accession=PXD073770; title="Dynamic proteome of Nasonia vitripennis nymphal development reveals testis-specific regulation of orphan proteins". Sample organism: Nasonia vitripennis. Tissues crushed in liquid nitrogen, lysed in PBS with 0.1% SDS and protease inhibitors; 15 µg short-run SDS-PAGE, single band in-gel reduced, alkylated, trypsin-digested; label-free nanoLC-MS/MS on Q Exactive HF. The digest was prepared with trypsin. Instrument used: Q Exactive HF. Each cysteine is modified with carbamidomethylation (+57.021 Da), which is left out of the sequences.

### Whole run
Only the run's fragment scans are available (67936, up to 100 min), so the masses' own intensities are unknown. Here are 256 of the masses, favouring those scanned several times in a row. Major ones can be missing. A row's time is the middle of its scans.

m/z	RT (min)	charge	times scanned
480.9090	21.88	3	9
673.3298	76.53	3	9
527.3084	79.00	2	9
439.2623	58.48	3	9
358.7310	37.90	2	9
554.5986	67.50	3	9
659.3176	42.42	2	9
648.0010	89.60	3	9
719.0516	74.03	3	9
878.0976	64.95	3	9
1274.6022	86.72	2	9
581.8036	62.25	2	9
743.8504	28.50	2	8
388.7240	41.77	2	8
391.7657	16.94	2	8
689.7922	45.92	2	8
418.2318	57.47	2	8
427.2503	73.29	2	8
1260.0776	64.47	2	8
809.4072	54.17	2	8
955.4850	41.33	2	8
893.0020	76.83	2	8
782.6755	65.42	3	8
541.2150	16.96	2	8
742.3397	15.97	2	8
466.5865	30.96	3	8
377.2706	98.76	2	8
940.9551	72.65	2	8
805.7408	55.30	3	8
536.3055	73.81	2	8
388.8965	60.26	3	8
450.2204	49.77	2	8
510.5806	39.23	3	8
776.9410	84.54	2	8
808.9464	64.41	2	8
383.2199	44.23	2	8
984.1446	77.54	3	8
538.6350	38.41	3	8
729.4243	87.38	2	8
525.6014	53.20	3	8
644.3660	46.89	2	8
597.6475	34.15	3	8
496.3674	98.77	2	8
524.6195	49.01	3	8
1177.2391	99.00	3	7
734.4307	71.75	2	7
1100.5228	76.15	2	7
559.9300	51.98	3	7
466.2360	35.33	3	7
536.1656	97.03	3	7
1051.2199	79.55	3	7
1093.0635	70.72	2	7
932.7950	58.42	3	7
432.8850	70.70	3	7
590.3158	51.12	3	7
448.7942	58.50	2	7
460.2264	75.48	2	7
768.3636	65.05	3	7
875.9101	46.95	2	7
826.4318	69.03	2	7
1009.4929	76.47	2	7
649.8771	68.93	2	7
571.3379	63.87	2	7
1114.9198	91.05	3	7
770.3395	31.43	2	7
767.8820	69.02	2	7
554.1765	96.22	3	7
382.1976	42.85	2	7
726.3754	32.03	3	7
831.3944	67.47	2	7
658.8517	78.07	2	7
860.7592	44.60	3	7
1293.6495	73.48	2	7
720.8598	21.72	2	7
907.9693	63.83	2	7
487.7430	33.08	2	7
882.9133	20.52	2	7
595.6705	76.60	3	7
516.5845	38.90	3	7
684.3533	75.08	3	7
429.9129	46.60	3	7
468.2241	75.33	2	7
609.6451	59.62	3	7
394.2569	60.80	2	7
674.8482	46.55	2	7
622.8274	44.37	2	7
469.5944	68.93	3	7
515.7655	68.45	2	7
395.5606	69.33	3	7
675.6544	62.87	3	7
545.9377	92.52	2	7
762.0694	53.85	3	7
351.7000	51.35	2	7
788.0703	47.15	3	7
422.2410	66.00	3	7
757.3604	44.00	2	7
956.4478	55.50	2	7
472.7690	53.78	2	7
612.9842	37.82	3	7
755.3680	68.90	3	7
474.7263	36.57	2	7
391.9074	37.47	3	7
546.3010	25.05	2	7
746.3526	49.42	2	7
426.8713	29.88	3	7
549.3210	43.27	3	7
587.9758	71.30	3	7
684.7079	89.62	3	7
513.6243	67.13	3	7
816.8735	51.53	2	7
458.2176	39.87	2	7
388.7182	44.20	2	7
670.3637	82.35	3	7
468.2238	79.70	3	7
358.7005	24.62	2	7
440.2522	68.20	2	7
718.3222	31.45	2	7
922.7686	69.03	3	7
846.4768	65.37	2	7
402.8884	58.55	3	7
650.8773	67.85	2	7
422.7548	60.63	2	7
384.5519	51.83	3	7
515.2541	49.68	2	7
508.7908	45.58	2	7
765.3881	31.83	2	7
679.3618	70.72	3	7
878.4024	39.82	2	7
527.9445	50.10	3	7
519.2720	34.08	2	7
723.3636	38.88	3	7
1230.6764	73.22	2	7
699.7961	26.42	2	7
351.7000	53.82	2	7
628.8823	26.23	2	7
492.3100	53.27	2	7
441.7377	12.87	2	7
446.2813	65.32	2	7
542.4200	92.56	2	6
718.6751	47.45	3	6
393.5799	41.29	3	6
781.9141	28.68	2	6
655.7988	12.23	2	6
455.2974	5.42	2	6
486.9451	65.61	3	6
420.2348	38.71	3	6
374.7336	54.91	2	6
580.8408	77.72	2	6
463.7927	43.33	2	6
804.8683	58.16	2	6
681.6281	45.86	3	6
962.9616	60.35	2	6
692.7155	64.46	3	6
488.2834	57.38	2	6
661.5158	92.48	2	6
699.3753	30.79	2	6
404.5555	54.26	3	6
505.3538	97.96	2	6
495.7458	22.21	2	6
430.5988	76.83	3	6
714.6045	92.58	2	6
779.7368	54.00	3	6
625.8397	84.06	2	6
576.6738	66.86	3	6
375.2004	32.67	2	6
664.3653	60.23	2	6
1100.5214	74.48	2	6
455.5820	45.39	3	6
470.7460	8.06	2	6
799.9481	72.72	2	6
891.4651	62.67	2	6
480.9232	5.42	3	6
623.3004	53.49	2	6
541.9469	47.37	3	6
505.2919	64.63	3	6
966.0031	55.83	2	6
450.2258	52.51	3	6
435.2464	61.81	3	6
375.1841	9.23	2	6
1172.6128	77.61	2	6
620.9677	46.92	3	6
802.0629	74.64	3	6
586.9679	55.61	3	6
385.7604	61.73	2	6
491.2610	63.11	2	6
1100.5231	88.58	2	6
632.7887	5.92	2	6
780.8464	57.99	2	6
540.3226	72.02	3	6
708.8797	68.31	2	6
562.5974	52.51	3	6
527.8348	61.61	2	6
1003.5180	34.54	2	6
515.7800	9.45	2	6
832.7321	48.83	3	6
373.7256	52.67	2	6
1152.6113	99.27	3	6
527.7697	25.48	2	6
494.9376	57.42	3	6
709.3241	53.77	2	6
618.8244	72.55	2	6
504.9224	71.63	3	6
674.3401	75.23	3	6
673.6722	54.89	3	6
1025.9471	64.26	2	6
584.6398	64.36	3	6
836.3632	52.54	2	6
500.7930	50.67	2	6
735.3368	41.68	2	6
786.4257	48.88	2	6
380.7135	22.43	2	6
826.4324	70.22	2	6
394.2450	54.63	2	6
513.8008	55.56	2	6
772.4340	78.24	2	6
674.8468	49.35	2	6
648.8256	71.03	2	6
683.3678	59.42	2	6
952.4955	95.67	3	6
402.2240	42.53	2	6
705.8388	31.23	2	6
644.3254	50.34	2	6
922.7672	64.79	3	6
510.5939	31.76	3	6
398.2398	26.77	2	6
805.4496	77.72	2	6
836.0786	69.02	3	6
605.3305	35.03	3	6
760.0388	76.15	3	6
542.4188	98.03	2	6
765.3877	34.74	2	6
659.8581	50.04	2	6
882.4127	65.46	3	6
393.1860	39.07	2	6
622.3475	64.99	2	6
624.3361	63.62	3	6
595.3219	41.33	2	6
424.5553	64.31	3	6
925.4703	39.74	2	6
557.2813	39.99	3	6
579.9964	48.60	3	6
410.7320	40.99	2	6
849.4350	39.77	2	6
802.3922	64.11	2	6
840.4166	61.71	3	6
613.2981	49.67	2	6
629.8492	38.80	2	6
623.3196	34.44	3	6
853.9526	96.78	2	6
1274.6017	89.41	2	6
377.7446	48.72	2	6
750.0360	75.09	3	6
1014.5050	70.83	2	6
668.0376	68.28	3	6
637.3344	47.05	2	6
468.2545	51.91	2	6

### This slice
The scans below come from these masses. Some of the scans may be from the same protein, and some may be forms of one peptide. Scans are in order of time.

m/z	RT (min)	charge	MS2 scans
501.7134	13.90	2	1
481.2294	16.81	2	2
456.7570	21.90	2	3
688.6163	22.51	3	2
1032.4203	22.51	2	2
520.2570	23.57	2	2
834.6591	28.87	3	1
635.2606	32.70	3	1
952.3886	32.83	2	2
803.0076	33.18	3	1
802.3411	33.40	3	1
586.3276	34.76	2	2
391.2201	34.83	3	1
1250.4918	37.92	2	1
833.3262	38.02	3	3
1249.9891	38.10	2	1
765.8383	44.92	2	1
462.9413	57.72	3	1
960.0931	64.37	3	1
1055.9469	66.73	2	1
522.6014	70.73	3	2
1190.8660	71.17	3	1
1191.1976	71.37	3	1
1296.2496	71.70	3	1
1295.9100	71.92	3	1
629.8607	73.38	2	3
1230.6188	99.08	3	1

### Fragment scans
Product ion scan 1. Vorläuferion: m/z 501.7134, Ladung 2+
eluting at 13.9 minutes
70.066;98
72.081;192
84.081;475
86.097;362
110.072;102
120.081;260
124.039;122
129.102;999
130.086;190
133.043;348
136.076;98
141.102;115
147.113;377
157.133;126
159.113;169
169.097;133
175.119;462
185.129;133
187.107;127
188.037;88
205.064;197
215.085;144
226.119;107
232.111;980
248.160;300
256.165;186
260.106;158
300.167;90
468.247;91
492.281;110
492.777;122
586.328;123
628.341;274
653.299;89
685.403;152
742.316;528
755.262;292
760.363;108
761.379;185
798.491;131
Explained peaks: 147.113 -> y1 | 468.247 -> y4 | 742.316 -> y6 | 260.106 -> b2 | 129.102 -> y1-H2O | 130.086 -> y1-NH3 | 133.043 -> a1 | 232.111 -> a2 | 72.081 -> immonium V | 84.081 -> immonium K-NH3 | 136.076 -> immonium Y
Suggested sequence: CVCNTGYK at M+1
How sure: tentative
From: Nidogen (A0A7M7Q578), if the peptide is right

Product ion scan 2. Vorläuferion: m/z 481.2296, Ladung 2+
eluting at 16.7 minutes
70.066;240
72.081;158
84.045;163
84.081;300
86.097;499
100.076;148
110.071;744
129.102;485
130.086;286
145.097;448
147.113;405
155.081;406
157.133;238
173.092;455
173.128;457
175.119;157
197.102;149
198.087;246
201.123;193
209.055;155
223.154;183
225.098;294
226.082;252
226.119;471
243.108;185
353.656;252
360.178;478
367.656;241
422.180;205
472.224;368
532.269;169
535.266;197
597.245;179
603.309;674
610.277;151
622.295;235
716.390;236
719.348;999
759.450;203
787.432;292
Explained peaks: 175.119 -> y1 | 422.180 -> y3 | 535.266 -> y4 | 622.295 -> y5 | 719.348 -> y6 | 360.178 -> y6^2 | 243.108 -> b2 | 225.098 -> b2-H2O | 226.082 -> b2-NH3 | 472.224 -> precursor-H2O^2 | 70.066 -> immonium P | 84.045 -> immonium Q-NH3 | 86.097 -> immonium L/I
Suggested sequence: QNPSLCSR
How sure: confident
From: Nidogen (A0A7M7Q578)
Probable co-eluting peptide: ATAIANAAEK (2+), giving 147.113 -> y1 | 173.092 -> b2 | 532.269 -> y5 | 603.309 -> y6 | 716.390 -> y7 | 787.432 -> y8

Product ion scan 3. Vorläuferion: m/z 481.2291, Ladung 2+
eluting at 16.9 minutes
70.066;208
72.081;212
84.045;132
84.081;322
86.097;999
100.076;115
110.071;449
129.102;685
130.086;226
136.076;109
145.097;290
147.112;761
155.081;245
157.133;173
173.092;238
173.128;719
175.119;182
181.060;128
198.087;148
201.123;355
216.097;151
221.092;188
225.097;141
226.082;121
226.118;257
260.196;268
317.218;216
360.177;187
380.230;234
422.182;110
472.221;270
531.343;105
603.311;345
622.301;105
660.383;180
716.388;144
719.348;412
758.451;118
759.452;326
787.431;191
Same precursor as scan 2 and at about the same time. Shared peaks include that scan's y1, y3, y5, y6 and y6^2.
Explained peaks: 175.119 -> y1 | 422.182 -> y3 | 622.301 -> y5 | 719.348 -> y6 | 360.177 -> y6^2 | 225.097 -> b2-H2O | 226.082 -> b2-NH3 | 472.221 -> precursor-H2O^2 | 70.066 -> immonium P | 84.045 -> immonium Q-NH3 | 86.097 -> immonium L/I
Suggested sequence: QNPSLCSR
How sure: confident
From: Nidogen (A0A7M7Q578)

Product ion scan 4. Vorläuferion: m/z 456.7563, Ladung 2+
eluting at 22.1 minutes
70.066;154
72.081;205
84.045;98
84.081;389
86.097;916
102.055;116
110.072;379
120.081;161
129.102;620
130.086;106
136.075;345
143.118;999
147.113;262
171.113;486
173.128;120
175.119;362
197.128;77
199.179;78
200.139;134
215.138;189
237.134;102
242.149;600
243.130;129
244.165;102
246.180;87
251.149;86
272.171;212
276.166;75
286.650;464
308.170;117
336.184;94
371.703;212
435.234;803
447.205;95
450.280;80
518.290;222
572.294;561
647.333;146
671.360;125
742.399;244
Explained peaks: 175.119 -> y1 | 435.234 -> y3 | 572.294 -> y4 | 286.650 -> y4^2 | 671.360 -> y5 | 336.184 -> y5^2 | 742.399 -> y6 | 371.703 -> y6^2 | 171.113 -> b2 | 242.149 -> b3 | 143.118 -> a2 | 237.134 -> internal-VH | 308.170 -> internal-AVH | 70.066 -> immonium P | 72.081 -> immonium V | 86.097 -> immonium L/I | 110.072 -> immonium H | 136.075 -> immonium Y
Suggested sequence: GIAVHPYR
How sure: confident
From: Nidogen (A0A7M7Q578)

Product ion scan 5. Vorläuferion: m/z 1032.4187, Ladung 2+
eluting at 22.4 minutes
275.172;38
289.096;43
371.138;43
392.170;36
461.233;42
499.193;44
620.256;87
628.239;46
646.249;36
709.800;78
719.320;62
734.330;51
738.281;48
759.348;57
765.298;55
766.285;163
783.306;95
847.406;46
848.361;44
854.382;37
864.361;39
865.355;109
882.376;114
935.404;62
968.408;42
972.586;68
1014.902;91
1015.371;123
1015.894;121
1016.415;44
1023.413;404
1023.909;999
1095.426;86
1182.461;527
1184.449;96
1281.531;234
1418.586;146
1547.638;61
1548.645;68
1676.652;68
Explained peaks: 392.170 -> y3 | 620.256 -> y5 | 719.320 -> y6 | 848.361 -> y7 | 935.404 -> y8 | 1095.426 -> y9 | 1182.461 -> y10 | 1281.531 -> y11 | 1418.586 -> y12 | 709.800 -> y12^2 | 1547.638 -> y13 | 1676.652 -> y14 | 289.096 -> b2 | 646.249 -> b5 | 783.306 -> b6 | 882.376 -> b7 | 371.138 -> b3-NH3 | 499.193 -> b4-H2O | 628.239 -> b5-H2O | 765.298 -> b6-H2O | 766.285 -> b6-NH3 | 864.361 -> b7-H2O | 865.355 -> b7-NH3 | 854.382 -> a7 | 1023.413 -> precursor-H2O^2 | 1023.909 -> precursor-NH3^2 | 1548.645 -> y13 iso1
Suggested sequence: QCVEEHVSCSEVNNCGR
How sure: confident
From: Nidogen (A0A7M7Q578)

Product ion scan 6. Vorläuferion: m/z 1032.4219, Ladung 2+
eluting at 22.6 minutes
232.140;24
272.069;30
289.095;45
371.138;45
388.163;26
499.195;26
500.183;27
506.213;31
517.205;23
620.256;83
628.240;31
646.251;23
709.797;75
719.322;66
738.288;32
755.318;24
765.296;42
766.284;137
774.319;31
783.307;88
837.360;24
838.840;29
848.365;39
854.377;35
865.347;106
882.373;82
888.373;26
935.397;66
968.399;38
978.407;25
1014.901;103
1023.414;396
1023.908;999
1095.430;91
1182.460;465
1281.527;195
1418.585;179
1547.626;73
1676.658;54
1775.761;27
The same precursor as scan 5 and at about the same time. The peaks in common include scan 5's y8, y9, y10, y11, y12, y12^2, y13 and y14.
Explained peaks: 232.140 -> y2 | 506.213 -> y4 | 620.256 -> y5 | 719.322 -> y6 | 848.365 -> y7 | 935.397 -> y8 | 1095.430 -> y9 | 1182.460 -> y10 | 1281.527 -> y11 | 1418.585 -> y12 | 709.797 -> y12^2 | 1547.626 -> y13 | 774.319 -> y13^2 | 1676.658 -> y14 | 838.840 -> y14^2 | 888.373 -> y15^2 | 289.095 -> b2 | 388.163 -> b3 | 517.205 -> b4 | 646.251 -> b5 | 783.307 -> b6 | 882.373 -> b7 | 272.069 -> b2-NH3 | 371.138 -> b3-NH3 | 499.195 -> b4-H2O | 500.183 -> b4-NH3 | 628.240 -> b5-H2O | 765.296 -> b6-H2O | 766.284 -> b6-NH3 | 865.347 -> b7-NH3 | 854.377 -> a7 | 1023.414 -> precursor-H2O^2 | 1023.908 -> precursor-NH3^2
Suggested sequence: QCVEEHVSCSEVNNCGR
How sure: confident
From: Nidogen (A0A7M7Q578)

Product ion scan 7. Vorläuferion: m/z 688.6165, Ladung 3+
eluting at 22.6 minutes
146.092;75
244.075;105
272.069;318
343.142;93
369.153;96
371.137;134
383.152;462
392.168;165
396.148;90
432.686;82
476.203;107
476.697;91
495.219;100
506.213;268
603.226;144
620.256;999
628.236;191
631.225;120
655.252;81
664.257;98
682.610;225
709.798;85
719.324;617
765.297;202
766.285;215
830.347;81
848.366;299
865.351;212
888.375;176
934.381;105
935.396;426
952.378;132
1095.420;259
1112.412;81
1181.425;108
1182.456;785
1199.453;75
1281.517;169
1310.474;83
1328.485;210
Same neutral mass as scan 6, at another charge and at about the same time. Recurring here: that scan's y6, y7, y8, y9, y10, y11, y12^2 and y15^2.
Explained peaks: 392.168 -> y3 | 506.213 -> y4 | 620.256 -> y5 | 719.324 -> y6 | 848.366 -> y7 | 935.396 -> y8 | 1095.420 -> y9 | 1182.456 -> y10 | 1281.517 -> y11 | 709.798 -> y12^2 | 888.375 -> y15^2 | 603.226 -> y5-NH3 | 830.347 -> y7-H2O | 272.069 -> b2-NH3 | 371.137 -> b3-NH3 | 628.236 -> b5-H2O | 765.297 -> b6-H2O | 766.285 -> b6-NH3 | 383.152 -> b6-H2O^2 | 865.351 -> b7-NH3 | 432.686 -> b7-H2O^2 | 952.378 -> b8-NH3 | 476.203 -> b8-H2O^2 | 476.697 -> b8-NH3^2 | 1112.412 -> b9-NH3 | 1199.453 -> b10-NH3 | 1328.485 -> b11-NH3 | 664.257 -> b11-H2O^2 | 682.610 -> precursor-H2O^3 | 396.148 -> internal-EEH | 495.219 -> internal-VEEH
Suggested sequence: QCVEEHVSCSEVNNCGR
How sure: confident
From: Nidogen (A0A7M7Q578)

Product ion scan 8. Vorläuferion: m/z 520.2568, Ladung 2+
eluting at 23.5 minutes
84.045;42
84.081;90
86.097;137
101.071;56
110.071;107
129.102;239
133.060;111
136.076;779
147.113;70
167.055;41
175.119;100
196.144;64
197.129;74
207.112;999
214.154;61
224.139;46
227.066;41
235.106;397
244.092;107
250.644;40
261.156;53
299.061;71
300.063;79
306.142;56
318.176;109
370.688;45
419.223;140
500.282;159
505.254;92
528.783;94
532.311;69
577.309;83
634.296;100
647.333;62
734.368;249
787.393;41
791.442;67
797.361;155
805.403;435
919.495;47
Explained peaks: 147.113 -> y1 | 261.156 -> y2 | 318.176 -> y3 | 419.223 -> y4 | 532.311 -> y5 | 647.333 -> y6 | 734.368 -> y7 | 805.403 -> y8 | 235.106 -> b2 | 306.142 -> b3 | 129.102 -> y1-H2O | 787.393 -> y8-H2O | 207.112 -> a2 | 84.081 -> immonium K-NH3 | 86.097 -> immonium L/I | 136.076 -> immonium Y
Suggested sequence: AYASDITGNK
How sure: confident
From: Nidogen (A0A7M7Q578)

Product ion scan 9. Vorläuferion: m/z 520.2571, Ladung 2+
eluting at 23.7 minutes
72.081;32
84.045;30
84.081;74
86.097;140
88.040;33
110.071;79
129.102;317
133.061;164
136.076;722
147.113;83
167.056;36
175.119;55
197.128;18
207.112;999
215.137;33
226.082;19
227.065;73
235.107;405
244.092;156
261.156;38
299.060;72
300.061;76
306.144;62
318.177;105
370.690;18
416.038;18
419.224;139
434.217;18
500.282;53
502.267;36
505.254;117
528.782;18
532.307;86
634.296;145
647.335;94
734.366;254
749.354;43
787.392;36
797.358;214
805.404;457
Same precursor as scan 8 and at about the same time. Shared peaks include that scan's y1, y2, y3, y4, y5, y6, y7 and y8.
Explained peaks: 147.113 -> y1 | 261.156 -> y2 | 318.177 -> y3 | 419.224 -> y4 | 532.307 -> y5 | 647.335 -> y6 | 734.366 -> y7 | 805.404 -> y8 | 235.107 -> b2 | 306.144 -> b3 | 129.102 -> y1-H2O | 787.392 -> y8-H2O | 207.112 -> a2 | 197.128 -> internal-IT-H2O | 215.137 -> internal-IT | 84.081 -> immonium K-NH3 | 86.097 -> immonium L/I | 88.040 -> immonium D | 136.076 -> immonium Y
Suggested sequence: AYASDITGNK
How sure: confident
From: Nidogen (A0A7M7Q578)

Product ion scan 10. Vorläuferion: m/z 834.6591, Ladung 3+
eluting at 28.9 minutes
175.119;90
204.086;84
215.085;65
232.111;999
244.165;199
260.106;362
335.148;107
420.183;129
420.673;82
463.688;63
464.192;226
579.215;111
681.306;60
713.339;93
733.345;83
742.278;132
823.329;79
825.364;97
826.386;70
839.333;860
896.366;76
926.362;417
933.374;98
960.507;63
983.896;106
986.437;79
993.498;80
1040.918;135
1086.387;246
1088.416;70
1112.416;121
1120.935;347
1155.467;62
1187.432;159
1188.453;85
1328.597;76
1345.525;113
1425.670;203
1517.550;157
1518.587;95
Explained peaks: 175.119 -> y1 | 335.148 -> y2 | 464.192 -> y3 | 579.215 -> y4 | 742.278 -> y5 | 839.333 -> y6 | 926.362 -> y7 | 463.688 -> y7^2 | 1086.387 -> y8 | 1187.432 -> y9 | 1345.525 -> y11 | 1517.550 -> y13 | 823.329 -> y14^2 | 933.374 -> y16^2 | 983.896 -> y17^2 | 1040.918 -> y18^2 | 1120.935 -> y19^2 | 260.106 -> b2 | 1155.467 -> b10 | 1112.416 -> y19-NH3^2 | 232.111 -> a2
Suggested sequence: CVCNTGYKGDGTTCSPYDECR at M+2
How sure: confident
From: Nidogen (A0A7M7Q578)

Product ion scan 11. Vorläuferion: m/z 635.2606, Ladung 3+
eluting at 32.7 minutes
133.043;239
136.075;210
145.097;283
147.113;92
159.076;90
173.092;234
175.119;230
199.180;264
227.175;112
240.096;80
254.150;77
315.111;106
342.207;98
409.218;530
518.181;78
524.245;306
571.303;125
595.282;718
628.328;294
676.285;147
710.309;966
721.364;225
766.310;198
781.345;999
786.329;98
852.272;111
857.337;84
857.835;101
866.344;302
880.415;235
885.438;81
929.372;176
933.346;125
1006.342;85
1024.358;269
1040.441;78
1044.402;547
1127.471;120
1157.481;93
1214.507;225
Explained peaks: 175.119 -> y1 | 409.218 -> y3 | 524.245 -> y4 | 595.282 -> y5 | 710.309 -> y6 | 781.345 -> y7 | 880.415 -> y8 | 1040.441 -> y9 | 1127.471 -> y10 | 1214.507 -> y11 | 676.285 -> y12^2 | 786.329 -> y14^2 | 866.344 -> y15^2 | 173.092 -> b2 | 1024.358 -> b9 | 857.337 -> y15-H2O^2 | 857.835 -> y15-NH3^2 | 315.111 -> b3-H2O | 1006.342 -> b9-H2O | 145.097 -> a2 | 518.181 -> internal-CGYH | 133.043 -> immonium C(cam) | 136.075 -> immonium Y
Suggested sequence: ATCGYHSSCVADADSFR
How sure: confident
From: Nidogen (A0A7M7Q578)

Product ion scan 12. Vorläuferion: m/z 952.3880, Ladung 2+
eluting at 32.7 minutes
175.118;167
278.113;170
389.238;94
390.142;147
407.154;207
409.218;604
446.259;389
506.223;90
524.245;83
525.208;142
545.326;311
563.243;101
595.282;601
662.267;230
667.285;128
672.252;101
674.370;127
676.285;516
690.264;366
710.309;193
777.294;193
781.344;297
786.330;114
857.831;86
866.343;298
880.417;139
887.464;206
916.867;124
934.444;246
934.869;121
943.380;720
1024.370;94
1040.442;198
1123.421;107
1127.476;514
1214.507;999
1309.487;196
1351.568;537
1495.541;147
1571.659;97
The same neutral mass as scan 11, at another charge and at about the same time. Recurring here: scan 11's y7, y8, y9, y10, y11, y12^2, y14^2 and y15^2.
Explained peaks: 175.118 -> y1 | 409.218 -> y3 | 524.245 -> y4 | 595.282 -> y5 | 710.309 -> y6 | 781.344 -> y7 | 880.417 -> y8 | 1040.442 -> y9 | 1127.476 -> y10 | 1214.507 -> y11 | 1351.568 -> y12 | 676.285 -> y12^2 | 1571.659 -> y14 | 786.330 -> y14^2 | 866.343 -> y15^2 | 916.867 -> y16^2 | 390.142 -> b4 | 690.264 -> b6 | 777.294 -> b7 | 1123.421 -> b10 | 1309.487 -> b12 | 1495.541 -> b14 | 667.285 -> y12-H2O^2 | 857.831 -> y15-NH3^2 | 672.252 -> b6-H2O | 662.267 -> a6 | 943.380 -> precursor-H2O^2
Suggested sequence: ATCGYHSSCVADADSFR
How sure: confident
From: Nidogen (A0A7M7Q578)

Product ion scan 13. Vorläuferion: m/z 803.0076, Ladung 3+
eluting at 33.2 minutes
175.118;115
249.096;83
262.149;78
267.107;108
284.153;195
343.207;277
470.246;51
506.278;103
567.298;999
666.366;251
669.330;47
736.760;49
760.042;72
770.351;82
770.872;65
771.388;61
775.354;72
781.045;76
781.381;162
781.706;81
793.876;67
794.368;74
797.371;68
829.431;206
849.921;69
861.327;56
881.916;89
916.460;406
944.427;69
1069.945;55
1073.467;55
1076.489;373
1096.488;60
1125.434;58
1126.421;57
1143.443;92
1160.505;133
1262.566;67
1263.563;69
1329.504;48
Explained peaks: 175.118 -> y1 | 262.149 -> y2 | 470.246 -> y4 | 567.298 -> y5 | 284.153 -> y5^2 | 666.366 -> y6 | 829.431 -> y7 | 916.460 -> y8 | 1076.489 -> y9 | 1262.566 -> y10 | 1069.945 -> y17^2 | 267.107 -> b2 | 1143.443 -> b9 | 1329.504 -> b10 | 249.096 -> b2-H2O | 1125.434 -> b9-H2O | 736.760 -> b11-NH3^2 | 861.327 -> b13-H2O^2 | 1263.563 -> y10 iso1
Suggested sequence: EHKECSENEWCSYVPAHSR at M+2
How sure: confident
From: Nidogen (A0A7M7Q578)

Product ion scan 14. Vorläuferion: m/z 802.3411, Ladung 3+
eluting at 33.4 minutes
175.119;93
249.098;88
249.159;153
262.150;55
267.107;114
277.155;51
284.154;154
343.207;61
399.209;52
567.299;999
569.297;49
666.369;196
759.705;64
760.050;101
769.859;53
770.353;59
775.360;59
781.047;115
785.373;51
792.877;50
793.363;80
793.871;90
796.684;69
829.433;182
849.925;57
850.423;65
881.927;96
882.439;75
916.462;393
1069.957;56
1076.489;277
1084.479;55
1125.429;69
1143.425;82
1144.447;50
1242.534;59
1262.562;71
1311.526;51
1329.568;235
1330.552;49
Explained peaks: 175.119 -> y1 | 262.150 -> y2 | 399.209 -> y3 | 567.299 -> y5 | 284.154 -> y5^2 | 666.369 -> y6 | 829.433 -> y7 | 916.462 -> y8 | 1076.489 -> y9 | 1262.562 -> y10 | 1069.957 -> y17^2 | 267.107 -> b2 | 1143.425 -> b9 | 249.098 -> b2-H2O | 1125.429 -> b9-H2O | 1311.526 -> b10-H2O
Suggested sequence: EHKECSENEWCSYVPAHSR
How sure: confident
From: Nidogen (A0A7M7Q578)

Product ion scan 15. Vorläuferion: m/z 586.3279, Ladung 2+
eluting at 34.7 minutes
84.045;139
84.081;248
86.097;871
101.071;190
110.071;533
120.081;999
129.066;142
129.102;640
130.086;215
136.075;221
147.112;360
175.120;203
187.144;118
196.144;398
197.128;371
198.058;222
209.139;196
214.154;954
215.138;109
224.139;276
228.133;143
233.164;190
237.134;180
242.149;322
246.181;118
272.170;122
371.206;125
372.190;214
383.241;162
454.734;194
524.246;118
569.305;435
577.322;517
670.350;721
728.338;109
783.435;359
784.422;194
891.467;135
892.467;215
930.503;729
Explained peaks: 147.112 -> y1 | 246.181 -> y2 | 383.241 -> y3 | 569.305 -> y5 | 670.350 -> y6 | 783.435 -> y7 | 930.503 -> y8 | 242.149 -> b2 | 129.102 -> y1-H2O | 130.086 -> y1-NH3 | 224.139 -> b2-H2O | 371.206 -> b3-H2O | 372.190 -> b3-NH3 | 454.734 -> b8-H2O^2 | 101.071 -> a1 | 214.154 -> a2 | 577.322 -> precursor-H2O^2 | 187.144 -> internal-LT-CO | 197.128 -> internal-LT-H2O | 209.139 -> internal-HV-CO | 215.138 -> internal-LT | 237.134 -> internal-HV | 84.045 -> immonium E-H2O | 84.081 -> immonium K-NH3 | 86.097 -> immonium L/I | 110.071 -> immonium H | 120.081 -> immonium F
Suggested sequence: QIFLTGEHVK
How sure: confident
From: Nidogen (A0A7M7Q578)

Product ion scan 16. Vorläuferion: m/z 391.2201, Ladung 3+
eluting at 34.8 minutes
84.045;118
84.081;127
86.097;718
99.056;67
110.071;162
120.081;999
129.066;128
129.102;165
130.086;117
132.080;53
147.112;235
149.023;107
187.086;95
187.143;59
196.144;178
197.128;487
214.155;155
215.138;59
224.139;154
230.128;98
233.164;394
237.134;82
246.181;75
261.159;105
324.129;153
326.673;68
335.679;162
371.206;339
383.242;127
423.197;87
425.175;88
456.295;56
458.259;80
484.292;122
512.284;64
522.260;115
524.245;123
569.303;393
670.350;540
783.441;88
Same neutral mass as scan 15, at another charge and at about the same time. Shared peaks include scan 15's y1, y2, y3, y5, y6 and y7.
Explained peaks: 147.112 -> y1 | 246.181 -> y2 | 383.242 -> y3 | 512.284 -> y4 | 569.303 -> y5 | 670.350 -> y6 | 335.679 -> y6^2 | 783.441 -> y7 | 129.102 -> y1-H2O | 130.086 -> y1-NH3 | 326.673 -> y6-H2O^2 | 224.139 -> b2-H2O | 371.206 -> b3-H2O | 484.292 -> b4-H2O | 214.155 -> a2 | 187.143 -> internal-LT-CO | 197.128 -> internal-LT-H2O | 215.138 -> internal-LT | 233.164 -> internal-IF-CO | 237.134 -> internal-HV | 261.159 -> internal-IF | 324.129 -> internal-GEH | 423.197 -> internal-GEHV | 425.175 -> internal-TGEH | 84.045 -> immonium E-H2O | 84.081 -> immonium K-NH3 | 86.097 -> immonium L/I | 110.071 -> immonium H | 120.081 -> immonium F
Suggested sequence: QIFLTGEHVK
How sure: confident
From: Nidogen (A0A7M7Q578)

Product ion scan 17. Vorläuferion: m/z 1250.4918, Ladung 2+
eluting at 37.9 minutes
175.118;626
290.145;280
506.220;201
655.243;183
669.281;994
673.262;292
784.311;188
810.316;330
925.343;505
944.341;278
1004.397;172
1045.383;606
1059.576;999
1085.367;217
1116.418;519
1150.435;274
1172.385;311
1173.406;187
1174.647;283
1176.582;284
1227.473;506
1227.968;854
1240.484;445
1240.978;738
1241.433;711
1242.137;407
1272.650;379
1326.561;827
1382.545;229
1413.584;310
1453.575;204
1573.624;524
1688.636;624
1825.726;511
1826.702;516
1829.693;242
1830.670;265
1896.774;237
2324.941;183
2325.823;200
Explained peaks: 175.118 -> y1 | 290.145 -> y2 | 506.220 -> y4 | 669.281 -> y5 | 784.311 -> y6 | 944.341 -> y7 | 1045.383 -> y8 | 1116.418 -> y9 | 1326.561 -> y11 | 1413.584 -> y12 | 1573.624 -> y13 | 1688.636 -> y14 | 1825.726 -> y15 | 1896.774 -> y16 | 1150.435 -> y19^2 | 673.262 -> b6 | 810.316 -> b7 | 925.343 -> b8 | 1085.367 -> b9 | 1382.545 -> b12 | 1453.575 -> b13 | 1829.693 -> b16 | 1004.397 -> y17-NH3^2 | 655.243 -> b6-H2O | 1240.484 -> precursor-H2O^2 | 1240.978 -> precursor-NH3^2
Suggested sequence: TPCDQAHDCSPLATCDYSEDR at M+2
How sure: confident
From: Nidogen (A0A7M7Q578)

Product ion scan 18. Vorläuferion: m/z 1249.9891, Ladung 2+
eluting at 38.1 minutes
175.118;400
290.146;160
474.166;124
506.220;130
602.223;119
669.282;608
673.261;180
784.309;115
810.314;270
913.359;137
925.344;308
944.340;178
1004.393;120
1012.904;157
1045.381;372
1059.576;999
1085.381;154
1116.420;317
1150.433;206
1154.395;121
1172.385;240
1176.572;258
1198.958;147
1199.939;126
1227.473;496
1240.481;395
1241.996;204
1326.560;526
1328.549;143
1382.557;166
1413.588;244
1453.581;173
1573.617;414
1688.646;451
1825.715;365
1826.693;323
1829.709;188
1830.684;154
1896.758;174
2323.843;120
Explained peaks: 175.118 -> y1 | 290.146 -> y2 | 506.220 -> y4 | 669.282 -> y5 | 784.309 -> y6 | 944.340 -> y7 | 1045.381 -> y8 | 1116.420 -> y9 | 1326.560 -> y11 | 1413.588 -> y12 | 1573.617 -> y13 | 1688.646 -> y14 | 1825.715 -> y15 | 913.359 -> y15^2 | 1896.758 -> y16 | 1012.904 -> y17^2 | 1150.433 -> y19^2 | 1198.958 -> y20^2 | 474.166 -> b4 | 602.223 -> b5 | 673.261 -> b6 | 810.314 -> b7 | 925.344 -> b8 | 1085.381 -> b9 | 1382.557 -> b12 | 1453.581 -> b13 | 2323.843 -> b20 | 1004.393 -> y17-NH3^2 | 1154.395 -> b10-H2O | 1240.481 -> precursor-H2O^2
Suggested sequence: TPCDQAHDCSPLATCDYSEDR at M+1
How sure: confident
From: Nidogen (A0A7M7Q578)

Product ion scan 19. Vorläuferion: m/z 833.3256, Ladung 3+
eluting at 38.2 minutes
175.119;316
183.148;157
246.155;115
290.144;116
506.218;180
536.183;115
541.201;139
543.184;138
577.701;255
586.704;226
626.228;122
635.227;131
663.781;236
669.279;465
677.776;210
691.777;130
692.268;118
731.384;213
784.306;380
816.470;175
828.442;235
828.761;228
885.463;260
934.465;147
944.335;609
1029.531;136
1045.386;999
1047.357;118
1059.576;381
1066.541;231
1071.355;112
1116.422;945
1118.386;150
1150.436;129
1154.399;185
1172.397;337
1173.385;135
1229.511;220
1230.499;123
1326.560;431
Explained peaks: 175.119 -> y1 | 290.144 -> y2 | 506.218 -> y4 | 669.279 -> y5 | 784.306 -> y6 | 944.335 -> y7 | 1045.386 -> y8 | 1116.422 -> y9 | 1229.511 -> y10 | 1326.560 -> y11 | 663.781 -> y11^2 | 1150.436 -> y19^2 | 543.184 -> b9^2 | 1172.397 -> b10 | 586.704 -> b10^2 | 635.227 -> b11^2 | 691.777 -> b12^2 | 1154.399 -> b10-H2O | 577.701 -> b10-H2O^2 | 626.228 -> b11-H2O^2
Suggested sequence: TPCDQAHDCSPLATCDYSEDR
How sure: confident
From: Nidogen (A0A7M7Q578)

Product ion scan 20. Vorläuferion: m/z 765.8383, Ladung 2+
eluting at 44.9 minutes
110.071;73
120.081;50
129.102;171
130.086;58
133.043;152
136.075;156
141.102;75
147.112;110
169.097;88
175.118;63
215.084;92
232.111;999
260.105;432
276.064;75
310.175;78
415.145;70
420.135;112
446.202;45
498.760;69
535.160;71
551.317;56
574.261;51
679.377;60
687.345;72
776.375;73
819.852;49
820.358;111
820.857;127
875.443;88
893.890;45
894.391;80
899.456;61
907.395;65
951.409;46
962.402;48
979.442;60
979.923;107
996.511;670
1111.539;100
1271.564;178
Explained peaks: 147.112 -> y1 | 310.175 -> y2 | 551.317 -> y4 | 679.377 -> y5 | 899.456 -> y7 | 996.511 -> y8 | 498.760 -> y8^2 | 1111.539 -> y9 | 1271.564 -> y10 | 260.105 -> b2 | 420.135 -> b3 | 535.160 -> b4 | 129.102 -> y1-H2O | 130.086 -> y1-NH3 | 133.043 -> a1 | 232.111 -> a2 | 276.064 -> internal-CD | 446.202 -> internal-PGYQ | 574.261 -> internal-PGYQQ | 687.345 -> internal-PGYQQL | 136.075 -> immonium Y
Suggested sequence: CVCDPGYQQLYK
How sure: confident
From: Nidogen (A0A7M7Q578)

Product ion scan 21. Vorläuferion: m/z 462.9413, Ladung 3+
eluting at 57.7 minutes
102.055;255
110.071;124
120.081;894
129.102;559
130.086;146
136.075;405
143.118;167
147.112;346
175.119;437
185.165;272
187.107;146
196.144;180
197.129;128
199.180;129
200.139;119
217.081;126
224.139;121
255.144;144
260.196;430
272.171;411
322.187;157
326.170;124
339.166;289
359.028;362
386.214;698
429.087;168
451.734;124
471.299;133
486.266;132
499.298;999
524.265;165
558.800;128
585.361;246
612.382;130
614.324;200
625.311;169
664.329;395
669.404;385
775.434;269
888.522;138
Explained peaks: 175.119 -> y1 | 272.171 -> y2 | 386.214 -> y3 | 499.298 -> y4 | 612.382 -> y5 | 669.404 -> y6 | 775.434 -> b7 | 888.522 -> b8 | 255.144 -> y2-NH3 | 217.081 -> internal-SE | 102.055 -> immonium E | 120.081 -> immonium F
Suggested sequence: KILFSEGLINPR
How sure: confident
From: Nidogen (A0A7M7Q578)
Probable co-eluting peptide: RISEQFTAMFR (3+), giving 322.187 -> y2 | 486.266 -> b4 | 524.265 -> y4 | 614.324 -> b5 | 625.311 -> y5

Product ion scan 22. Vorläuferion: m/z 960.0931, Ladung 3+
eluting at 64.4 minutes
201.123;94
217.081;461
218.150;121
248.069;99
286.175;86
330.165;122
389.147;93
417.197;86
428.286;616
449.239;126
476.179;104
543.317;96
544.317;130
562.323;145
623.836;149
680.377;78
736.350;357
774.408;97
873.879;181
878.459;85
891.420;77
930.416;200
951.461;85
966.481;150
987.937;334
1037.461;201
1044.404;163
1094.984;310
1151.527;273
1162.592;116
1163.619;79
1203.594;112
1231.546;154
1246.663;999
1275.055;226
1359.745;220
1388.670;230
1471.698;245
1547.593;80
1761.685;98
Explained peaks: 218.150 -> y2 | 428.286 -> y4 | 543.317 -> y5 | 1471.698 -> y13 | 736.350 -> y13^2 | 873.879 -> y15^2 | 930.416 -> y16^2 | 987.937 -> y17^2 | 1037.461 -> y18^2 | 1094.984 -> y19^2 | 1151.527 -> y20^2 | 1231.546 -> y21^2 | 1275.055 -> y22^2 | 217.081 -> b2 | 330.165 -> b3 | 417.197 -> b4 | 201.123 -> y2-NH3 | 248.069 -> internal-SC | 389.147 -> internal-CLD | 476.179 -> internal-SCLD
Suggested sequence: SEISCLDVDICDPNASCRQDDPIAK
How sure: confident
From: Nidogen (A0A7M7Q578)

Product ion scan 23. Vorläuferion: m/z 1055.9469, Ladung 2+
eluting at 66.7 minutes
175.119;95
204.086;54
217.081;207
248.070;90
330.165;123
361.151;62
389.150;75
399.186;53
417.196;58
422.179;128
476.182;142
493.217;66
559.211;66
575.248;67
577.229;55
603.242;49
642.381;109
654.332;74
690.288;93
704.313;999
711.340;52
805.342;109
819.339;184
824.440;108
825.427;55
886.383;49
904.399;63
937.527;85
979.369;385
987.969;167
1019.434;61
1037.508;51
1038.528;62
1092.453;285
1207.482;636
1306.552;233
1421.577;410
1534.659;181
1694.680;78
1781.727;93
Against scan 22, this peptide measures about 767.38 Da lighter. The peaks in common include scan 22's b2, b3 and b4. Moved by the same mass: scan 22's y13 to 704.313 (y6 here).
Explained peaks: 175.119 -> y1 | 422.179 -> y3 | 493.217 -> y4 | 704.313 -> y6 | 819.339 -> y7 | 979.369 -> y8 | 1092.453 -> y9 | 1207.482 -> y10 | 1306.552 -> y11 | 1421.577 -> y12 | 1534.659 -> y13 | 1694.680 -> y14 | 1781.727 -> y15 | 217.081 -> b2 | 330.165 -> b3 | 417.196 -> b4 | 577.229 -> b5 | 805.342 -> b7 | 904.399 -> b8 | 1019.434 -> b9 | 399.186 -> b4-H2O | 248.070 -> internal-SC | 361.151 -> internal-ISC | 389.150 -> internal-CLD | 476.182 -> internal-SCLD
Suggested sequence: SEISCLDVDICDPNASCR
How sure: confident
From: Nidogen (A0A7M7Q578)

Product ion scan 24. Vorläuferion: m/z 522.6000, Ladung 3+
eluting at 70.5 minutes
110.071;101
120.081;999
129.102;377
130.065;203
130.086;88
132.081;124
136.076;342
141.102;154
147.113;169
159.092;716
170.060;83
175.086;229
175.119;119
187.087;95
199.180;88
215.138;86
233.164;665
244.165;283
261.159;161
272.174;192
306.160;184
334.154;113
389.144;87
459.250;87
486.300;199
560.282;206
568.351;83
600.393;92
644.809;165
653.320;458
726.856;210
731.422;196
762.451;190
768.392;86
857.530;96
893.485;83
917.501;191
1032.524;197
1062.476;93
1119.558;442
Explained peaks: 147.113 -> y1 | 244.165 -> y2 | 568.351 -> y5 | 731.422 -> y6 | 917.501 -> y7 | 459.250 -> y7^2 | 1032.524 -> y8 | 1119.558 -> y9 | 560.282 -> y9^2 | 653.320 -> y10^2 | 726.856 -> y11^2 | 261.159 -> b2 | 129.102 -> y1-H2O | 130.086 -> y1-NH3 | 644.809 -> y10-NH3^2 | 233.164 -> a2 | 306.160 -> internal-FW-CO | 334.154 -> internal-FW | 389.144 -> internal-WSD | 120.081 -> immonium F | 136.076 -> immonium Y | 159.092 -> immonium W
Suggested sequence: IFWSDWYRPAPK
How sure: confident
From: Nidogen (A0A7M7Q578)

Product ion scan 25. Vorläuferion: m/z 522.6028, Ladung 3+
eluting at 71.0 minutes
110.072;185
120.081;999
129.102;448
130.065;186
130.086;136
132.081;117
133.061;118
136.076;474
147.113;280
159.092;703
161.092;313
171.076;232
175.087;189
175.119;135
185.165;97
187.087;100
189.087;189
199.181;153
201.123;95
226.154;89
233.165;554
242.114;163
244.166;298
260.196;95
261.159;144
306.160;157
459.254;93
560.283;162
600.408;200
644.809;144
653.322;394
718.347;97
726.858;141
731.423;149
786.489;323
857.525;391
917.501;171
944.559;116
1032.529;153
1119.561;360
Same precursor as scan 24 and at about the same time. The peaks in common include scan 24's y6, y7, y7^2, y8, y9, y9^2, y10^2 and y11^2.
Explained peaks: 147.113 -> y1 | 244.166 -> y2 | 731.423 -> y6 | 917.501 -> y7 | 459.254 -> y7^2 | 1032.529 -> y8 | 1119.561 -> y9 | 560.283 -> y9^2 | 653.322 -> y10^2 | 726.858 -> y11^2 | 261.159 -> b2 | 129.102 -> y1-H2O | 130.086 -> y1-NH3 | 226.154 -> y2-H2O | 644.809 -> y10-NH3^2 | 718.347 -> y11-NH3^2 | 233.165 -> a2 | 120.081 -> immonium F | 136.076 -> immonium Y | 159.092 -> immonium W
Suggested sequence: IFWSDWYRPAPK
How sure: confident
From: Nidogen (A0A7M7Q578)

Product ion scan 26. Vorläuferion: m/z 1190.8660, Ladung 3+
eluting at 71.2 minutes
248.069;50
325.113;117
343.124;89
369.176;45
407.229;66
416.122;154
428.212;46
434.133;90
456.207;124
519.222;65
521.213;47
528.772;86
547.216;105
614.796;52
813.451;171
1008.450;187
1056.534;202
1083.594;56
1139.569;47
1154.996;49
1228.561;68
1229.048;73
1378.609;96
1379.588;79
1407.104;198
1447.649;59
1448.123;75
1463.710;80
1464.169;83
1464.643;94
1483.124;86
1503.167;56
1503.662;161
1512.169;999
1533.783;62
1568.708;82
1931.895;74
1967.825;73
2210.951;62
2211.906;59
Explained peaks: 813.451 -> y6 | 407.229 -> y6^2 | 1056.534 -> y9 | 528.772 -> y9^2 | 1228.561 -> y11 | 614.796 -> y11^2 | 1154.996 -> y20^2 | 1378.609 -> y24^2 | 1407.104 -> y25^2 | 1512.169 -> y27^2 | 1568.708 -> y28^2 | 434.133 -> b4 | 547.216 -> b5 | 1503.167 -> y27-H2O^2 | 1503.662 -> y27-NH3^2 | 416.122 -> b4-H2O | 2211.906 -> b20-NH3 | 519.222 -> a5 | 248.069 -> internal-SC
Suggested sequence: DASCLPLGGNEFTCVCNEGFIGDGADCRPRPK at M+1
How sure: fairly confident
From: Nidogen (A0A7M7Q578)

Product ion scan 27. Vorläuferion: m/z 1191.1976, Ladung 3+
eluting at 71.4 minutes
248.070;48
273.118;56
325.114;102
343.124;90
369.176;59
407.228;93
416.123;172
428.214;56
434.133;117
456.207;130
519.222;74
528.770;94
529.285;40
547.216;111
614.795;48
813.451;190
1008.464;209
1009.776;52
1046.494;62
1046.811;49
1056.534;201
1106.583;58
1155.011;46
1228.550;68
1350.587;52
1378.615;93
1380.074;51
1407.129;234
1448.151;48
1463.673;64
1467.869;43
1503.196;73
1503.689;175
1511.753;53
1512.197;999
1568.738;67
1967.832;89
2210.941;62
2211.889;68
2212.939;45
Explained peaks: 813.451 -> y6 | 407.228 -> y6^2 | 1056.534 -> y9 | 528.770 -> y9^2 | 614.795 -> y11^2 | 1155.011 -> y20^2 | 1228.550 -> y21^2 | 1378.615 -> y24^2 | 1407.129 -> y25^2 | 1463.673 -> y26^2 | 1512.197 -> y27^2 | 1568.738 -> y28^2 | 434.133 -> b4 | 547.216 -> b5 | 1503.196 -> y27-H2O^2 | 1503.689 -> y27-NH3^2 | 416.123 -> b4-H2O | 2211.889 -> b20-NH3 | 519.222 -> a5 | 248.070 -> internal-SC
Suggested sequence: DASCLPLGGNEFTCVCNEGFIGDGADCRPRPK at M+2
How sure: fairly confident
From: Nidogen (A0A7M7Q578)

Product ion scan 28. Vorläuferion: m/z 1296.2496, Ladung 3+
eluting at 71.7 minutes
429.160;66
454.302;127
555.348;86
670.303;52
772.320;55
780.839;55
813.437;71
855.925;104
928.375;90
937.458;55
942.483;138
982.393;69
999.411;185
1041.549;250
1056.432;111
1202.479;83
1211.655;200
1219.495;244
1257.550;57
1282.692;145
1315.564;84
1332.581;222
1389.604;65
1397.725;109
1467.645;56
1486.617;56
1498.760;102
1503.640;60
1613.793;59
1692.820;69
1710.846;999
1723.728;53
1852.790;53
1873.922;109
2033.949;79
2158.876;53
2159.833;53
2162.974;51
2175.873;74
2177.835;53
Explained peaks: 454.302 -> y4 | 555.348 -> y5 | 813.437 -> y7 | 942.483 -> y8 | 1041.549 -> y9 | 1211.655 -> y11 | 1282.692 -> y12 | 1397.725 -> y13 | 1498.760 -> y14 | 1613.793 -> y15 | 1710.846 -> y16 | 855.925 -> y16^2 | 1873.922 -> y17 | 937.458 -> y17^2 | 2033.949 -> y18 | 2162.974 -> y19 | 928.375 -> b8 | 999.411 -> b9 | 1056.432 -> b10 | 1219.495 -> b11 | 1332.581 -> b12 | 1389.604 -> b13 | 1503.640 -> b14 | 780.839 -> b15^2 | 1723.728 -> b16 | 1852.790 -> b17 | 2175.873 -> b19 | 1692.820 -> y16-H2O | 982.393 -> b9-NH3 | 1202.479 -> b11-NH3 | 1315.564 -> b12-NH3 | 1486.617 -> b14-NH3 | 772.320 -> b15-NH3^2 | 429.160 -> internal-PDTD
Suggested sequence: QAHVCTCAAGYLGNGYECYPDTDAGIVEEETPIPK at M+1
How sure: confident
From: Nidogen (A0A7M7Q578)

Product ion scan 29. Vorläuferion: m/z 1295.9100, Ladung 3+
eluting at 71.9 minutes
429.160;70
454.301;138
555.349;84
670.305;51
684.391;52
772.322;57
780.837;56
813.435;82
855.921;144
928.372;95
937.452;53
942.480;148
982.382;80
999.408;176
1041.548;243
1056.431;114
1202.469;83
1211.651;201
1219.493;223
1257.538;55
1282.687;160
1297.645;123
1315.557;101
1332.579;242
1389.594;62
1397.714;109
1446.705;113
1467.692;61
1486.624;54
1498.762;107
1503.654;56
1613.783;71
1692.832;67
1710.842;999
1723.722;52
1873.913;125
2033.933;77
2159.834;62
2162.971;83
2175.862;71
Explained peaks: 454.301 -> y4 | 555.349 -> y5 | 684.391 -> y6 | 813.435 -> y7 | 942.480 -> y8 | 1041.548 -> y9 | 1211.651 -> y11 | 1282.687 -> y12 | 1397.714 -> y13 | 1498.762 -> y14 | 1613.783 -> y15 | 1710.842 -> y16 | 855.921 -> y16^2 | 1873.913 -> y17 | 937.452 -> y17^2 | 2033.933 -> y18 | 2162.971 -> y19 | 928.372 -> b8 | 999.408 -> b9 | 1056.431 -> b10 | 1219.493 -> b11 | 1332.579 -> b12 | 1389.594 -> b13 | 1503.654 -> b14 | 780.837 -> b15^2 | 1723.722 -> b16 | 2175.862 -> b19 | 1692.832 -> y16-H2O | 982.382 -> b9-NH3 | 1202.469 -> b11-NH3 | 1315.557 -> b12-NH3 | 1486.624 -> b14-NH3 | 772.322 -> b15-NH3^2 | 429.160 -> internal-PDTD
Suggested sequence: QAHVCTCAAGYLGNGYECYPDTDAGIVEEETPIPK
How sure: confident
From: Nidogen (A0A7M7Q578)

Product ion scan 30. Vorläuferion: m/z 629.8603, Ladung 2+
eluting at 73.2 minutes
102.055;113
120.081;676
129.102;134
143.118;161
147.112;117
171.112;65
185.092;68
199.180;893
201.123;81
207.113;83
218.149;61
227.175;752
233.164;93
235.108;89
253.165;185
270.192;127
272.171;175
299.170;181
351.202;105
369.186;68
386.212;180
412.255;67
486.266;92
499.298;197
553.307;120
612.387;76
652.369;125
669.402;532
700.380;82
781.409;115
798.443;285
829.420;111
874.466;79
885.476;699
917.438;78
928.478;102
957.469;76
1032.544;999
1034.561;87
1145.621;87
Compared with scan 21, the neutral mass is about 128.10 Da lighter. Shared peaks include scan 21's y2, y3, y4, y5 and y6.
Explained peaks: 272.171 -> y2 | 386.212 -> y3 | 499.298 -> y4 | 612.387 -> y5 | 669.402 -> y6 | 798.443 -> y7 | 885.476 -> y8 | 1032.544 -> y9 | 1145.621 -> y10 | 227.175 -> b2 | 369.186 -> y3-NH3 | 199.180 -> a2 | 143.118 -> internal-GL-CO | 171.112 -> internal-GL | 207.113 -> internal-FS-CO | 235.108 -> internal-FS | 102.055 -> immonium E | 120.081 -> immonium F
Suggested sequence: ILFSEGLINPR
How sure: confident
From: Nidogen (A0A7M7Q578)

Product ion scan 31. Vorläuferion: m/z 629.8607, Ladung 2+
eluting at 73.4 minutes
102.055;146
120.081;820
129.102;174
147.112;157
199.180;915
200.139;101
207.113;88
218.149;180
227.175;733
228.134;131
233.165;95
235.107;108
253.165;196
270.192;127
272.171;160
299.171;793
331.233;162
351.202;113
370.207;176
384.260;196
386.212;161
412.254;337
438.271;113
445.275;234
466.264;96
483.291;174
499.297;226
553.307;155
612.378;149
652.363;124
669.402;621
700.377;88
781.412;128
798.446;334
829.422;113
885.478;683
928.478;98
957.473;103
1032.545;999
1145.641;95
The same precursor as scan 30 and at about the same time. The peaks in common include that scan's y2, y3, y4, y5, y6, y7, y8 and y9.
Explained peaks: 272.171 -> y2 | 386.212 -> y3 | 499.297 -> y4 | 612.378 -> y5 | 669.402 -> y6 | 798.446 -> y7 | 885.478 -> y8 | 1032.545 -> y9 | 227.175 -> b2 | 781.412 -> y7-NH3 | 199.180 -> a2 | 200.139 -> internal-IN-CO | 207.113 -> internal-FS-CO | 228.134 -> internal-IN | 235.107 -> internal-FS | 438.271 -> internal-LINP | 102.055 -> immonium E | 120.081 -> immonium F
Suggested sequence: ILFSEGLINPR
How sure: confident
From: Nidogen (A0A7M7Q578)

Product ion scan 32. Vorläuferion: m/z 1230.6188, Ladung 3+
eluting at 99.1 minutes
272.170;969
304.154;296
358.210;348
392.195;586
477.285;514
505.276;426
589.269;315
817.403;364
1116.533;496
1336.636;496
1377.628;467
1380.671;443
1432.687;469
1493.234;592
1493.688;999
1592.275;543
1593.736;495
Explained peaks: 589.269 -> y5 | 817.403 -> y7 | 1116.533 -> y10 | 1336.636 -> y24^2 | 1493.234 -> y27^2 | 1592.275 -> y29^2 | 358.210 -> b3 | 505.276 -> b4 | 477.285 -> a4 | 392.195 -> internal-PFF
Suggested sequence: IPFFPTPESPGN(deam)PIYVAYHQMAIALDIDCPQGK at M+2
How sure: tentative
Alternatives: IPFFPTPESPGNPIYVAYHQ(deam)MAIALDIDCPQGK at M+2 [doubtful]
From: Nidogen (A0A7M7Q578), if the peptide is right

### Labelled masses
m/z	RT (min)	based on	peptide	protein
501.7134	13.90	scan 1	CVCNTGYK at M+1 (uncertain)	Nidogen (A0A7M7Q578), if the peptide is right
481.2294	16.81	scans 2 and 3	QNPSLCSR	Nidogen (A0A7M7Q578)
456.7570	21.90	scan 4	GIAVHPYR	Nidogen (A0A7M7Q578)
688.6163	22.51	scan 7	QCVEEHVSCSEVNNCGR	Nidogen (A0A7M7Q578)
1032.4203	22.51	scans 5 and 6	QCVEEHVSCSEVNNCGR	Nidogen (A0A7M7Q578)
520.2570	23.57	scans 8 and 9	AYASDITGNK	Nidogen (A0A7M7Q578)
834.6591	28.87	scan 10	CVCNTGYKGDGTTCSPYDECR at M+2	Nidogen (A0A7M7Q578)
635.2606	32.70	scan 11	ATCGYHSSCVADADSFR	Nidogen (A0A7M7Q578)
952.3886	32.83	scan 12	ATCGYHSSCVADADSFR	Nidogen (A0A7M7Q578)
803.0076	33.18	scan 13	EHKECSENEWCSYVPAHSR at M+2	Nidogen (A0A7M7Q578)
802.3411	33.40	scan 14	EHKECSENEWCSYVPAHSR	Nidogen (A0A7M7Q578)
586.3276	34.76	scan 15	QIFLTGEHVK	Nidogen (A0A7M7Q578)
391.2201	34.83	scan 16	QIFLTGEHVK	Nidogen (A0A7M7Q578)
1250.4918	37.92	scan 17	TPCDQAHDCSPLATCDYSEDR at M+2	Nidogen (A0A7M7Q578)
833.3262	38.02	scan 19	TPCDQAHDCSPLATCDYSEDR	Nidogen (A0A7M7Q578)
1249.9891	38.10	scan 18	TPCDQAHDCSPLATCDYSEDR at M+1	Nidogen (A0A7M7Q578)
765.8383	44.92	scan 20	CVCDPGYQQLYK	Nidogen (A0A7M7Q578)
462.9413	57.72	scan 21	KILFSEGLINPR	Nidogen (A0A7M7Q578)
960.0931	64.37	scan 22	SEISCLDVDICDPNASCRQDDPIAK	Nidogen (A0A7M7Q578)
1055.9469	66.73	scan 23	SEISCLDVDICDPNASCR	Nidogen (A0A7M7Q578)
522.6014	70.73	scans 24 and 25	IFWSDWYRPAPK	Nidogen (A0A7M7Q578)
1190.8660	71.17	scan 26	DASCLPLGGNEFTCVCNEGFIGDGADCRPRPK at M+1	Nidogen (A0A7M7Q578)
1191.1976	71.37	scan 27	DASCLPLGGNEFTCVCNEGFIGDGADCRPRPK at M+2	Nidogen (A0A7M7Q578)
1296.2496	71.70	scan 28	QAHVCTCAAGYLGNGYECYPDTDAGIVEEETPIPK at M+1	Nidogen (A0A7M7Q578)
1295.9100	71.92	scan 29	QAHVCTCAAGYLGNGYECYPDTDAGIVEEETPIPK	Nidogen (A0A7M7Q578)
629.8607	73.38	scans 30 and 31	ILFSEGLINPR	Nidogen (A0A7M7Q578)
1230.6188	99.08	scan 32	IPFFPTPESPGN(deam)PIYVAYHQMAIALDIDCPQGK at M+2 (only a guess)	Nidogen (A0A7M7Q578), if the peptide is right

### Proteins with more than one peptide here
- Scans 2, 3, 4, 5, 6, 7, 8, 9, 10, 11, 12, 13, 14, 15, 16, 17, 18, 19, 20, 21, 22, 23, 24, 25, 26, 27, 28, 29, 30 and 31: 17 peptides of Nidogen (A0A7M7Q578). These scans cover residues 550-578, 671-726, 851-915, 974-990, 1026-1065, 1115-1124, 1178-1197, 1200-1211 and 1223-1232 of its 1377 residues. Scans 1 and 32 may belong here too.